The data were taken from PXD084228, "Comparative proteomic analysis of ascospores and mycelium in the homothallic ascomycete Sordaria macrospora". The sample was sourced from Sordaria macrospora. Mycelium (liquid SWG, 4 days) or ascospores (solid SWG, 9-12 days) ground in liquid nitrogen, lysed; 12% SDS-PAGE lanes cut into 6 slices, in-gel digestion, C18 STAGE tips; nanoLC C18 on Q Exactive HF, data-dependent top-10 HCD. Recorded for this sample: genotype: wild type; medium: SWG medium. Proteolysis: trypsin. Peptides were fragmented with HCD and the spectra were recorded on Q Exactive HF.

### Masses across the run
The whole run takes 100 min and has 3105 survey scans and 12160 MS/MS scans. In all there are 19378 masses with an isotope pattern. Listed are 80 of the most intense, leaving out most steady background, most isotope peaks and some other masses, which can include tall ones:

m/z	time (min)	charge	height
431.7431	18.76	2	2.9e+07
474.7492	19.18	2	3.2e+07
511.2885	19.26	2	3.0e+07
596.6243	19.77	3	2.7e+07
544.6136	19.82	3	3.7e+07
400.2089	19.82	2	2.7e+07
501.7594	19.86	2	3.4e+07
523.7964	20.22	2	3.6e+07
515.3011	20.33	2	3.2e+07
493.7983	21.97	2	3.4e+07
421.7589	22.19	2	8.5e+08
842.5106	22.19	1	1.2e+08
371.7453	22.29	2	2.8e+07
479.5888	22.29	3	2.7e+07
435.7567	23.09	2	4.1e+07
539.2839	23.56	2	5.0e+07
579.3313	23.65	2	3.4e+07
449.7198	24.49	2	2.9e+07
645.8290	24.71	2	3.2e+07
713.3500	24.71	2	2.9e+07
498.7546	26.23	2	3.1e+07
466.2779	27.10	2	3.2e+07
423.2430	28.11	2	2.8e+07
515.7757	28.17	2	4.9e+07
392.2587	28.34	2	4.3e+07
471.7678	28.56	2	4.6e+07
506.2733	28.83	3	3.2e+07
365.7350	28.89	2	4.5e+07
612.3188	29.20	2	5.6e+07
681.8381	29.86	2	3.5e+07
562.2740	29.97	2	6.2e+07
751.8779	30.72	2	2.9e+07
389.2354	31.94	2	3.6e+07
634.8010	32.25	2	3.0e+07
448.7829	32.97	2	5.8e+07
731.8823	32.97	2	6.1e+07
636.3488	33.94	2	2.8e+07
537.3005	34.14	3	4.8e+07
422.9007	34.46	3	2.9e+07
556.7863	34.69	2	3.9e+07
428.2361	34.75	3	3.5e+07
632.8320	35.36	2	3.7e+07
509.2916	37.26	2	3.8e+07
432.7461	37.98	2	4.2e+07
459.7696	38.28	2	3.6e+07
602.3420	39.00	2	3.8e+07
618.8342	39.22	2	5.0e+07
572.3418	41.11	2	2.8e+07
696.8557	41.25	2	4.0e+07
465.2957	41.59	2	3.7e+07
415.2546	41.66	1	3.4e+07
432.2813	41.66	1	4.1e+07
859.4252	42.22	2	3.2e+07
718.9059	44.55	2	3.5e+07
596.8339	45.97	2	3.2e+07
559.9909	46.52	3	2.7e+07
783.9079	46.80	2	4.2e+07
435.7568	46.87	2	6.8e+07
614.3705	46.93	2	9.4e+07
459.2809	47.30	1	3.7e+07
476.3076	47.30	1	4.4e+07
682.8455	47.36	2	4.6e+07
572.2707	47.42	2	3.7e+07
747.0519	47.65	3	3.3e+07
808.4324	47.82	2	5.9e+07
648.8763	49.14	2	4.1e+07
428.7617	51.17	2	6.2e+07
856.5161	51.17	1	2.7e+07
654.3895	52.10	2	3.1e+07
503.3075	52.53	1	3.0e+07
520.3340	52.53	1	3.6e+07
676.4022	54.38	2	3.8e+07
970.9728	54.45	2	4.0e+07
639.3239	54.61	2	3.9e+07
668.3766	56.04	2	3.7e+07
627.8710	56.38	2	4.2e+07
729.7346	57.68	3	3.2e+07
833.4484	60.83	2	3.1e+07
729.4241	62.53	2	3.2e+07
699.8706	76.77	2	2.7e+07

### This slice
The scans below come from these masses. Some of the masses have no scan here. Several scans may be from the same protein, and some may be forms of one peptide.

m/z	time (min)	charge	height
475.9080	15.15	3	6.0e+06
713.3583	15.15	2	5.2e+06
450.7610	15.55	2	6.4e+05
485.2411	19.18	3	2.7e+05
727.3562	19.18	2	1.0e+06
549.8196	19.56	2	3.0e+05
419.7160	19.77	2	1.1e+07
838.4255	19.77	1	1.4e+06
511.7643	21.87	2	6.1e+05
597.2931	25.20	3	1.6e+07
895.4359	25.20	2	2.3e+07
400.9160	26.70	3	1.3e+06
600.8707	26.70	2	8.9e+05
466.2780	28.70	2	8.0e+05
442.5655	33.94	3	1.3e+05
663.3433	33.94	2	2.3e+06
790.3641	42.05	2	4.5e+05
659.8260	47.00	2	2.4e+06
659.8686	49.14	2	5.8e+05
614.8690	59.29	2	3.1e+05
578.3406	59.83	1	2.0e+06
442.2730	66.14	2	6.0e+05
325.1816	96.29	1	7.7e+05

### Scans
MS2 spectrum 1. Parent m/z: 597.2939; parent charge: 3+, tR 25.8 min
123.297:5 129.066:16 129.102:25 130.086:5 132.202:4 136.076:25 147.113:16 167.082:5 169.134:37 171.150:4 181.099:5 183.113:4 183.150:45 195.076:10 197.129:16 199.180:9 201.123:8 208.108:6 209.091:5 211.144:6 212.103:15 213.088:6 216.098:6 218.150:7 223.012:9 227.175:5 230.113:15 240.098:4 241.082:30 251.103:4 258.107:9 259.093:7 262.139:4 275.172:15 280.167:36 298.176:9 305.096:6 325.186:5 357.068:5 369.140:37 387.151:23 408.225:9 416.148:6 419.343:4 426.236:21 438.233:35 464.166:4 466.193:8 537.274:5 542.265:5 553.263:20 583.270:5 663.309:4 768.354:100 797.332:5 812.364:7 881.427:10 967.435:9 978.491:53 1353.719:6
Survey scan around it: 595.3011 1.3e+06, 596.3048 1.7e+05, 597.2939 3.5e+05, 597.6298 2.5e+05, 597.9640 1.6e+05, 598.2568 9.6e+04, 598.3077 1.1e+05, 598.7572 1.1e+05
Suggested sequence: EEQPVTQPISQDYGAK
Probability: 99%
Other candidates: none in contention
Labelled peaks: int. GA 129.066; y1-H2O 129.102; y1-NH3 130.086; Y immonium 136.076; y1 147.113; int. PV-CO 169.134; int. PI-CO 183.150; int. PV 197.129; y2-NH3 201.123; int. PI 211.144; int. TQ-H2O 212.103; int. SQ 216.098; y2 218.150; int. TQ 230.113; int. EQ-H2O 240.098; b2-H2O 241.082; int. EQ 258.107; b2 259.093; y3 275.172; int. PVT-H2O 280.167; int. PVT 298.176; int. QPV 325.186; b3-H2O 369.140; b3 387.151; int. QPVT 426.236; y4 438.233; b4-H2O 466.193; y5 553.263; b5 583.270; y6-H2O 663.309; y7 768.354; y8 881.427; y9 978.491

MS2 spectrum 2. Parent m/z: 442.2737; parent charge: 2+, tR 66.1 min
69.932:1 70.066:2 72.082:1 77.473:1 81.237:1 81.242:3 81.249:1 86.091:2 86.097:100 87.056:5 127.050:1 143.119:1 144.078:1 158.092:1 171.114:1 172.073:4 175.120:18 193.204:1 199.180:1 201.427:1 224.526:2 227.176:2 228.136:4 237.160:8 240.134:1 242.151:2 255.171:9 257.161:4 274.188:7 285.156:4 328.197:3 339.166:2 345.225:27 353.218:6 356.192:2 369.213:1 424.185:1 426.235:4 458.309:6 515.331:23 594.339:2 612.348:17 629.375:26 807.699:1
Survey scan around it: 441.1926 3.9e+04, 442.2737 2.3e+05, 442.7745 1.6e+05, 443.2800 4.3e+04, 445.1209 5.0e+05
Suggested sequence: (+27.99)-LLNGLAVR
Probability: 90%
Other candidates: none in contention
Labelled peaks: V immonium 72.082; L/I immonium 86.097; N immonium 87.056; int. GL-CO 143.119; int. NG-CO 144.078; y1-NH3 158.092; int. GL 171.114; int. NG 172.073; y1 175.120; a2 227.176; int. LN 228.136; b2-H2O 237.160; int. GLA 242.151; b2 255.171; y2-NH3 257.161; y2 274.188; int. LNG 285.156; y3-NH3 328.197; y3 345.225; int. NGLA 356.192; b3 369.213; b4 426.235; y4 458.309; y5 515.331; y6-NH3 612.348; y6 629.375

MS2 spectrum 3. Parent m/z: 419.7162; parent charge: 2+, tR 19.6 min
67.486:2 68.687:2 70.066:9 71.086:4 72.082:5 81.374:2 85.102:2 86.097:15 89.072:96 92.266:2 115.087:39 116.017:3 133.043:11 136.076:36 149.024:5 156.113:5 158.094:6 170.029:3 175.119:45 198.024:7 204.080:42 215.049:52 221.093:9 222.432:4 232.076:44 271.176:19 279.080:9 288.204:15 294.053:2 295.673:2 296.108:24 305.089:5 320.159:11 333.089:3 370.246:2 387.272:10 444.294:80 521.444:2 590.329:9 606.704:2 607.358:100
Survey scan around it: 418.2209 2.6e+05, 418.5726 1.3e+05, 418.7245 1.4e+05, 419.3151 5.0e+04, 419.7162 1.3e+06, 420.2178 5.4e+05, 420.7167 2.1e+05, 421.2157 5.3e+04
Suggested sequence: AC(+57.02)YGVLR
Probability: 99%
Other candidates: none in contention
Labelled peaks: V immonium 72.082; L/I immonium 86.097; C(cam) immonium 133.043; Y immonium 136.076; y1-NH3 158.094; y1 175.119; a2 204.080; int. YG 221.093; b2 232.076; y2-NH3 271.176; y2 288.204; int. YGV 320.159; y3-NH3 370.246; y3 387.272; y4 444.294; y5-NH3 590.329; y5 607.358

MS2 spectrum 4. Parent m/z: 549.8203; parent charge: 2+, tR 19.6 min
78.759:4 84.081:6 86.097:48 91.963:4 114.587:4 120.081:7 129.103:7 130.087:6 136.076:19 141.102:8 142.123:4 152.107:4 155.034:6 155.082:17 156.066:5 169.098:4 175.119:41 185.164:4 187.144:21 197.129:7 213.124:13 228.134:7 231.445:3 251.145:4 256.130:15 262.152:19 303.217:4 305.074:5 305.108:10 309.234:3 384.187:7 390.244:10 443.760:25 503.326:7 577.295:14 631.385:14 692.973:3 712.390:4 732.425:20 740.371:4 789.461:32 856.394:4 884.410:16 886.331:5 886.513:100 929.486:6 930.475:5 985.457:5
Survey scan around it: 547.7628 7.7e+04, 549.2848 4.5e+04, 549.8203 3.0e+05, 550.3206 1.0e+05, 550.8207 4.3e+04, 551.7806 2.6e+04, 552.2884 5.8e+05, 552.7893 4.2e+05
Suggested sequence: (+42.01)-AVPGTQISKR
Probability: 99%
Other candidates: none in contention
Labelled peaks: K-NH3 immonium 84.081; L/I immonium 86.097; int. PG 155.082; y1 175.119; int. VP 197.129; b2 213.124; int. PGT 256.130; y2 303.217; int. PGTQ 384.187; y3 390.244; y8^2 443.760; y4 503.326; y5 631.385; y6 732.425; y7 789.461; y8 886.513

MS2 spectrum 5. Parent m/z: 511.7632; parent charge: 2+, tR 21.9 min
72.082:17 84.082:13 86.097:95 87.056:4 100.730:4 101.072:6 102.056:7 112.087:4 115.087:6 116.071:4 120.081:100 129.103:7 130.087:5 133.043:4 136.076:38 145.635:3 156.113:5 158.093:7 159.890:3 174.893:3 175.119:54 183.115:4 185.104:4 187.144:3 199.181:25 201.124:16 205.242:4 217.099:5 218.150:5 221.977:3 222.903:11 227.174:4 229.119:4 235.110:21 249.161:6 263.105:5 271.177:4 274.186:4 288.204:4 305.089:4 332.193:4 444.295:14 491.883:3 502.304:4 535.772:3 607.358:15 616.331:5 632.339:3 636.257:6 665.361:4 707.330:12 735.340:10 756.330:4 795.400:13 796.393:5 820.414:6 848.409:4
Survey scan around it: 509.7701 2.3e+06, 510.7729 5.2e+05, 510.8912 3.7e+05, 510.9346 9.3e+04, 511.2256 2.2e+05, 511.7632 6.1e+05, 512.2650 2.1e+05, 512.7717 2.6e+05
Relative to scan 3, this peptide measures about 184.09 Da heavier. Recurring here: scan 3's y1, y2, y4 and y5.
Suggested sequence: (+27.99)-RAC(+57.02)YGVLR
Probability: 85%
Other candidates: none in contention
Labelled peaks: V immonium 72.082; L/I immonium 86.097; R-NH3 immonium 112.087; C(cam) immonium 133.043; Y immonium 136.076; y1-NH3 158.093; y1 175.119; b1 185.104; y2-NH3 271.177; y2 288.204; y4 444.295; y5 607.358; b5 636.257; a7 820.414; b7 848.409

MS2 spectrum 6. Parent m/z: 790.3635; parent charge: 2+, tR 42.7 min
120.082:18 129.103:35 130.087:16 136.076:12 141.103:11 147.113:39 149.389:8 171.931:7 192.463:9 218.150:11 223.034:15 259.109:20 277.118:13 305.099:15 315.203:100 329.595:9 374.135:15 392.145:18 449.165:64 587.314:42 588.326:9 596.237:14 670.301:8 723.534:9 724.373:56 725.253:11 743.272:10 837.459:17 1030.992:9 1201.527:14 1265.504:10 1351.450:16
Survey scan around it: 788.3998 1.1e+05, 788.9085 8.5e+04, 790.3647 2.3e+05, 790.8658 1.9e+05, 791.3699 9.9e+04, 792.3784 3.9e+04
Suggested sequence: (+27.99)-FTDGFM(+15.99)IHSGQPAK
Probability: 90%
Other candidates: none in contention
Labelled peaks: F immonium 120.082; y1-H2O 129.103; y1-NH3 130.087; y1 147.113; y2 218.150; b2-H2O 259.109; b2 277.118; y3 315.203; b3-H2O 374.135; b3 392.145; b4 449.165; y6 587.314; b5 596.237; y7 724.373; b6-H2O 725.253; b6 743.272; y8 837.459; b11-CH4SO 1201.527

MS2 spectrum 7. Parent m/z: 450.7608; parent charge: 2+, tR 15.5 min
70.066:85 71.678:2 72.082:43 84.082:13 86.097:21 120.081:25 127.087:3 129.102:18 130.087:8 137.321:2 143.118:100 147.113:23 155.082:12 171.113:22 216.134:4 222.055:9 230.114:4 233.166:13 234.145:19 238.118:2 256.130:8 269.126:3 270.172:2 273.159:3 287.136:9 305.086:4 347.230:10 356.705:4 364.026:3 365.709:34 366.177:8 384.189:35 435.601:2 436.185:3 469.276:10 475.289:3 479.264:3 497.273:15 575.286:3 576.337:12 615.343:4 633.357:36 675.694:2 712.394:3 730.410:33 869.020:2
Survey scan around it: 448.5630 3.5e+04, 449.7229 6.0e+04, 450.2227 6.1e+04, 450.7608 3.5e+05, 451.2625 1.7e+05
Suggested sequence: AVPGTQISK
Probability: 99%
Other candidates: none in contention
Labelled peaks: P immonium 70.066; V immonium 72.082; K-NH3 immonium 84.082; L/I immonium 86.097; int. PG-CO 127.087; y1-H2O 129.102; y1-NH3 130.087; a2 143.118; y1 147.113; int. PG 155.082; b2 171.113; y2-H2O 216.134; int. TQ 230.114; y2 234.145; int. PGT-H2O 238.118; int. PGT 256.130; int. GTQ-H2O 269.126; int. GTQ 287.136; y3 347.230; y7-H2O^2 356.705; y7^2 365.709; int. PGTQ 384.189; y4 475.289; int. PGTQI 497.273; y5 576.337; y6-H2O 615.343; y6 633.357; y7-H2O 712.394; y7 730.410

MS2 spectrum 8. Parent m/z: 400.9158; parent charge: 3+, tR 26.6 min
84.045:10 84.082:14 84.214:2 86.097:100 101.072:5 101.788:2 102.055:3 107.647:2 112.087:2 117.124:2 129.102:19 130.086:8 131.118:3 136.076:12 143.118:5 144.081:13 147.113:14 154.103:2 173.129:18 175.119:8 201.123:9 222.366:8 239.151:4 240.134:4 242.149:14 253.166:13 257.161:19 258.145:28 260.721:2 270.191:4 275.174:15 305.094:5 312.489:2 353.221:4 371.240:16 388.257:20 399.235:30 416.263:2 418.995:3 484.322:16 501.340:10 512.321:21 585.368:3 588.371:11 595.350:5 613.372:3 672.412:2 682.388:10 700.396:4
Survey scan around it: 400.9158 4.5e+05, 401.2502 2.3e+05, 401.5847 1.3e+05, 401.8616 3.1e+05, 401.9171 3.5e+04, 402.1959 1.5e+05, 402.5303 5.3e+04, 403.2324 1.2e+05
Suggested sequence: IRELTSLIQK
Probability: 99%
Other candidates: none in contention
Labelled peaks: E-H2O immonium 84.045; K-NH3 immonium 84.082; L/I immonium 86.097; Q immonium 101.072; E immonium 102.055; R-NH3 immonium 112.087; y1-H2O 129.102; y1-NH3 130.086; y1 147.113; int. SL-CO 173.129; int. SL 201.123; int. IQ 242.149; b2-NH3 253.166; y2-H2O 257.161; y2-NH3 258.145; b2 270.191; y2 275.174; a3 371.240; y3 388.257; b3 399.235; y4-NH3 484.322; y4 501.340; b4 512.321; y5 588.371; b5-H2O 595.350; b5 613.372; b6-H2O 682.388; b6 700.396

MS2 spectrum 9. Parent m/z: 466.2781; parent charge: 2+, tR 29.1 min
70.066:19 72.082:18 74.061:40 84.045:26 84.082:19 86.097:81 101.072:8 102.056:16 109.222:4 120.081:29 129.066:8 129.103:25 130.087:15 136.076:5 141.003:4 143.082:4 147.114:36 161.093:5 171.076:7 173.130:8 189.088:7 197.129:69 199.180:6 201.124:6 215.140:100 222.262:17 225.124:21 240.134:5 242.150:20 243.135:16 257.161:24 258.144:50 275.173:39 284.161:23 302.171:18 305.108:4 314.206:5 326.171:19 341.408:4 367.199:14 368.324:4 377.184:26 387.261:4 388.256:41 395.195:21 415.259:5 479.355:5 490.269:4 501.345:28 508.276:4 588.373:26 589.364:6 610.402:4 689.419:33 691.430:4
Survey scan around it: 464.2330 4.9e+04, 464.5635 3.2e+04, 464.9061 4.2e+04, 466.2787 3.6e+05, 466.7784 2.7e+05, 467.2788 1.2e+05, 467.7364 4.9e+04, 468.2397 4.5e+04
Compared with scan 8, this peptide measures about 269.18 Da lighter. The peaks in common include that scan's y1, y2, y3, y4 and y5. Shifted by that mass: scan 8's b4 to 243.135 (b2 here).
Suggested sequence: ELTSLIQK
Probability: 95%
Other candidates: none in contention
Labelled peaks: T immonium 74.061; E-H2O immonium 84.045; K-NH3 immonium 84.082; L/I immonium 86.097; Q immonium 101.072; a1 102.056; y1-H2O 129.103; y1-NH3 130.087; y1 147.114; int. TS-CO 161.093; int. TS-H2O 171.076; int. SL-CO 173.130; int. TS 189.088; int. SL 201.124; a2 215.140; b2-H2O 225.124; int. IQ 242.150; b2 243.135; y2-H2O 257.161; y2-NH3 258.144; y2 275.173; int. LTS-H2O 284.161; int. LTS 302.171; int. SLI 314.206; b3-H2O 326.171; y3 388.256; int. LTSL 415.259; y4 501.345; y5 588.373; y6 689.419

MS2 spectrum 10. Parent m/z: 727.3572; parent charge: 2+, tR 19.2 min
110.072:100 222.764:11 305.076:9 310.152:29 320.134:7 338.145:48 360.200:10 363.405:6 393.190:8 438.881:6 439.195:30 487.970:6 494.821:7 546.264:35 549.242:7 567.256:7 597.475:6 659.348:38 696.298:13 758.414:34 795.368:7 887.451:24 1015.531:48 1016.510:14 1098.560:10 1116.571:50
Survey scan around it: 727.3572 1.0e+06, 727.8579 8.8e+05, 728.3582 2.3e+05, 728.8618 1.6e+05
Suggested sequence: (+27.99)-ATHTQEVLGEQGR
Probability: 85%
Other candidates: none in contention
Labelled peaks: H immonium 110.072; a3 310.152; b3-H2O 320.134; b3 338.145; y3 360.200; b4 439.195; y5 546.264; b5-H2O 549.242; b5 567.256; y6 659.348; b6 696.298; y7 758.414; b7 795.368; y8 887.451; y9 1015.531; y10-H2O 1098.560; y10 1116.571

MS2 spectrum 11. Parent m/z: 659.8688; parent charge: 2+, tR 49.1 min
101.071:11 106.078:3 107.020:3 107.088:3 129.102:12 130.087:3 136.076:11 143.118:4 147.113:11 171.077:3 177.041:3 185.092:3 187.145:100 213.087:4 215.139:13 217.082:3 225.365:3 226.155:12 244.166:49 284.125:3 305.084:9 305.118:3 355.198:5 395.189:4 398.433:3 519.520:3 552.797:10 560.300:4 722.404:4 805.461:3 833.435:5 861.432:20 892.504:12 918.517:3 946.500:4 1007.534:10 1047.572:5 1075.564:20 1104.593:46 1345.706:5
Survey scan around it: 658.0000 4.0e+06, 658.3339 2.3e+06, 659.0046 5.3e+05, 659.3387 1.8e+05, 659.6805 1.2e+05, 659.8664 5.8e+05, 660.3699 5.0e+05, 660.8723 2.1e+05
Suggested sequence: TLPDAVTIIEPK with a sodium ion in place of a proton (+21.982 Da); the site is not settled
Probability: 90%
Other candidates: none in contention
Labelled peaks: y1-H2O 129.102; y1-NH3 130.087; y1 147.113; int. PD-CO 185.092; a2 187.145; int. PD 213.087; b2 215.139; y2-H2O 226.155; y2 244.166; int. PDA 284.125; y3 395.189; y10^2 552.797; y6 722.404; y8 892.504; y9 1007.534; a10 1047.572; b10 1075.564; y10 1104.593

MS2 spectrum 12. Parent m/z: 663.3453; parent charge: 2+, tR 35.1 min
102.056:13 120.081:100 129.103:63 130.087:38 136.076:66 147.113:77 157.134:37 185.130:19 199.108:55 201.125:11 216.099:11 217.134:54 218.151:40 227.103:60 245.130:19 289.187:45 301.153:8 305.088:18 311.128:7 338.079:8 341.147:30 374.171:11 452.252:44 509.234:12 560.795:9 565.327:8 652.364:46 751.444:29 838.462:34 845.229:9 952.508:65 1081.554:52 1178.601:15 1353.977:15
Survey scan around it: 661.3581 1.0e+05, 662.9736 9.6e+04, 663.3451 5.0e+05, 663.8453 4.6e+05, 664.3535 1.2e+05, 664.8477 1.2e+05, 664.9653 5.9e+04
Suggested sequence: FPENSVSLYAAK
Probability: 99%
Other candidates: none in contention
Labelled peaks: E immonium 102.056; F immonium 120.081; y1-H2O 129.103; y1-NH3 130.087; Y immonium 136.076; y1 147.113; int. PE-CO 199.108; y2-NH3 201.125; a2 217.134; y2 218.151; int. PE 227.103; b2 245.130; y3 289.187; int. NSV 301.153; int. PEN 341.147; b3 374.171; y4 452.252; y5 565.327; y6 652.364; y7 751.444; y8 838.462; y9 952.508; y10 1081.554; y11 1178.601

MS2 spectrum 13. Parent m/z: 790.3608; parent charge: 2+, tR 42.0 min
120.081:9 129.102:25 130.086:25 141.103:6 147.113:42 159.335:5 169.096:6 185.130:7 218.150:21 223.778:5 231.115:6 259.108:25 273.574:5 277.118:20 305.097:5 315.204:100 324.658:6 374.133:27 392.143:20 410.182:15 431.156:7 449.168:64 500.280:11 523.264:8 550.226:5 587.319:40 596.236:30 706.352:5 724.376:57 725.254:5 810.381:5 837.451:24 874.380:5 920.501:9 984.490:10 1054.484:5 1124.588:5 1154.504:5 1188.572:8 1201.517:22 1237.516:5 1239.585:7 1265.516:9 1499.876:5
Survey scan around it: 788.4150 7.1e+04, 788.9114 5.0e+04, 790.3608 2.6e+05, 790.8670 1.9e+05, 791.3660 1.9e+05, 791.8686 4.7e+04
The same precursor as scan 6. Shared peaks include scan 6's b4, b5, y1, y2, y3, y6, y7 and y8.
Suggested sequence: (+27.99)-FTDGFM(+15.99)IHSGQPAK
Probability: 90%
Other candidates: none in contention
Labelled peaks: F immonium 120.081; y1-H2O 129.102; y1-NH3 130.086; int. PA-CO 141.103; y1 147.113; int. PA 169.096; y2 218.150; b2-H2O 259.108; b2 277.118; y3 315.204; b3-H2O 374.133; b3 392.143; b4-H2O 431.156; b4 449.168; y5 500.280; y6 587.319; b5 596.236; y7-H2O 706.352; y7 724.376; b6-H2O 725.254; y8 837.451; y9 984.490; y11-CH4SO 1124.588; y11 1188.572; b11 1265.516

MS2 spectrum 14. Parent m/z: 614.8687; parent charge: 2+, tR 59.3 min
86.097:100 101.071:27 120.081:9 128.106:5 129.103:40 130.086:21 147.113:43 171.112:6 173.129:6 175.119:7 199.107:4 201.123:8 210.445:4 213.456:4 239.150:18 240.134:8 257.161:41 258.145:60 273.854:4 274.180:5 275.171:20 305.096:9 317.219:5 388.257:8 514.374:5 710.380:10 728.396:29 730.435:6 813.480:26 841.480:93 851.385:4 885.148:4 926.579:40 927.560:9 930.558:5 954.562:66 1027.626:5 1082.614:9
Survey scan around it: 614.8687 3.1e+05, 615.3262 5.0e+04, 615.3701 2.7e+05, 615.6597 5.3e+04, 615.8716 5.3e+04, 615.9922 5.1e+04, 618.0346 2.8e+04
Suggested sequence: (+27.99)-IRELTSLIQK
Probability: 25%
Other candidates: IRELTS(+27.99)LIQK (10%)
The fragments leave the site open.
Labelled peaks under the best match: L/I immonium 86.097; Q immonium 101.071; y1-H2O 129.103; y1-NH3 130.086; y1 147.113; int. SL-CO 173.129; int. SL 201.123; y2-H2O 257.161; y2-NH3 258.145; y2 275.171; y3 388.257; b6-H2O 710.380; b6 728.396; a7 813.480; b7 841.480; b8 954.562; b9 1082.614

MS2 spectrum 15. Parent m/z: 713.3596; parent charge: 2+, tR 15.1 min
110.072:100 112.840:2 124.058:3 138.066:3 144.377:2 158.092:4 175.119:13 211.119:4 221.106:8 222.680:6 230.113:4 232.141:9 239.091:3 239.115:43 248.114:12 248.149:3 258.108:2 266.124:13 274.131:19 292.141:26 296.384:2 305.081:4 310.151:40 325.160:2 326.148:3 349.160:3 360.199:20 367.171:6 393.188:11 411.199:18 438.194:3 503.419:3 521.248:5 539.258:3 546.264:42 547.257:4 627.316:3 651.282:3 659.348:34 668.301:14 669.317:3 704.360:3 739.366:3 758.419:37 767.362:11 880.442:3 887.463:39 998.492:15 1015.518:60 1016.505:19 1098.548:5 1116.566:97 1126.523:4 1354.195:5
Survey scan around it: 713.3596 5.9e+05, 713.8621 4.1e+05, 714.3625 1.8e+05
Against scan 10, the neutral mass is about 28.00 Da lighter. Recurring here: that scan's y3, y5, y6, y7, y8, y9 and y10. Moved by the same mass: that scan's b3 to 310.151, b4 to 411.199, b5 to 539.258, b6 to 668.301, b7 to 767.362.
Suggested sequence: ATHTQEVLGEQGR
Probability: 99%
Other candidates: none in contention
Labelled peaks: H immonium 110.072; y1-NH3 158.092; y1 175.119; int. TH-CO 211.119; int. TH-H2O 221.106; int. TQ 230.113; y2 232.141; int. TH 239.115; int. QE 258.108; b3-H2O 292.141; b3 310.151; int. HTQ-H2O 349.160; y3 360.199; int. HTQ 367.171; b4-H2O 393.188; b4 411.199; b5-H2O 521.248; b5 539.258; y5 546.264; y11^2 627.316; y6 659.348; b6 668.301; p-H2O^2 704.360; y7 758.419; b7 767.362; y8 887.463; y9-NH3 998.492; y9 1015.518; y10-H2O 1098.548; y10 1116.566

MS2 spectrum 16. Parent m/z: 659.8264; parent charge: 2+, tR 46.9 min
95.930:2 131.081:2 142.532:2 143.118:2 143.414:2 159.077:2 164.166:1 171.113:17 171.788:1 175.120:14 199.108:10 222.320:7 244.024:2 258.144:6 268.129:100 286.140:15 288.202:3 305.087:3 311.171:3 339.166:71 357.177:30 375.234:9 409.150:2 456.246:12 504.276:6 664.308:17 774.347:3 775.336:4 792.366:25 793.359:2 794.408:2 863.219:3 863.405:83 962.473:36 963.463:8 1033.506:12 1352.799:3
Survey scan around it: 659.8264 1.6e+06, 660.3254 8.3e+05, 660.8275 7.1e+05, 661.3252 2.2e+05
Suggested sequence: (+27.99)-GLSAVAQC(+57.02)ESLR
Probability: 85%
Other candidates: GLS(+27.99)AVAQC(+57.02)ESLR (5%)
The fragments leave the site open.
Labelled peaks under the best match: int. SA-CO 131.081; int. SA 159.077; a2 171.113; y1 175.120; b2 199.108; a3 258.144; b3-H2O 268.129; b3 286.140; y2 288.202; b4-H2O 339.166; b4 357.177; y3 375.234; b5 456.246; y4 504.276; y5 664.308; y6-H2O 774.347; y6-NH3 775.336; y6 792.366; y7 863.405; y8 962.473; y9 1033.506

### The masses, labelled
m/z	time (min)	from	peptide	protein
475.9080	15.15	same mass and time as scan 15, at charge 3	ATHTQEVLGEQGR	40S ribosomal protein S3 (A0A8S8ZF38)
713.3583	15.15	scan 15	ATHTQEVLGEQGR	40S ribosomal protein S3 (A0A8S8ZF38)
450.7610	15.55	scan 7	AVPGTQISK	40S ribosomal protein S3 (A0A8S8ZF38)
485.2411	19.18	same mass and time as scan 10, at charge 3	(+27.99)-ATHTQEVLGEQGR	40S ribosomal protein S3 (A0A8S8ZF38)
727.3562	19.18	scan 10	(+27.99)-ATHTQEVLGEQGR	40S ribosomal protein S3 (A0A8S8ZF38)
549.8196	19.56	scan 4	(+42.01)-AVPGTQISKR	40S ribosomal protein S3 (A0A8S8ZF38)
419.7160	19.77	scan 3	AC(+57.02)YGVLR	40S ribosomal protein S3 (A0A8S8ZF38)
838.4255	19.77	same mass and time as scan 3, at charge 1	AC(+57.02)YGVLR	40S ribosomal protein S3 (A0A8S8ZF38)
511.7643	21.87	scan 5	(+27.99)-RAC(+57.02)YGVLR	40S ribosomal protein S3 (A0A8S8ZF38)
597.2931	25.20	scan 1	EEQPVTQPISQDYGAK	40S ribosomal protein S3 (A0A8S8ZF38)
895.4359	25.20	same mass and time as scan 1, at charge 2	EEQPVTQPISQDYGAK	40S ribosomal protein S3 (A0A8S8ZF38)
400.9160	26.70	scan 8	IRELTSLIQK	40S ribosomal protein S3 (A0A8S8ZF38)
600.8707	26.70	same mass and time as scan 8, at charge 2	IRELTSLIQK	40S ribosomal protein S3 (A0A8S8ZF38)
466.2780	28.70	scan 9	ELTSLIQK	40S ribosomal protein S3 (A0A8S8ZF38)
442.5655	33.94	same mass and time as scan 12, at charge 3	FPENSVSLYAAK	40S ribosomal protein S3 (A0A8S8ZF38)
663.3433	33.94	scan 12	FPENSVSLYAAK	40S ribosomal protein S3 (A0A8S8ZF38)
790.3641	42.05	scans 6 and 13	(+27.99)-FTDGFM(+15.99)IHSGQPAK	40S ribosomal protein S3 (A0A8S8ZF38)
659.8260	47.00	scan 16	(+27.99)-GLSAVAQC(+57.02)ESLR (site uncertain)	40S ribosomal protein S3 (A0A8S8ZF38)
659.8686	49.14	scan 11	TLPDAVTIIEPK and a sodium ion in place of a proton (+21.982 Da), position not fixed by the fragments	40S ribosomal protein S3 (A0A8S8ZF38)
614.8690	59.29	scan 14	(+27.99)-IRELTSLIQK (only a guess)	40S ribosomal protein S3 (A0A8S8ZF38), if the peptide is right
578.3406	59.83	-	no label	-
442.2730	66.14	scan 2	(+27.99)-LLNGLAVR	40S ribosomal protein S3 (A0A8S8ZF38)
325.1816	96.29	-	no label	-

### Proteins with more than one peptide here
- Scans 1, 2, 3, 4, 5, 6, 7, 8, 9, 10, 11, 12, 13, 15 and 16: 13 peptides of 40S ribosomal protein S3 (SMACR_01921, A0A8S8ZF38). These scans cover residues 2-11, 55-67, 69-78, 82-93, 98-109, 112-127, 155-168 and 206-233 of its 262 residues. Scan 14 may belong here too.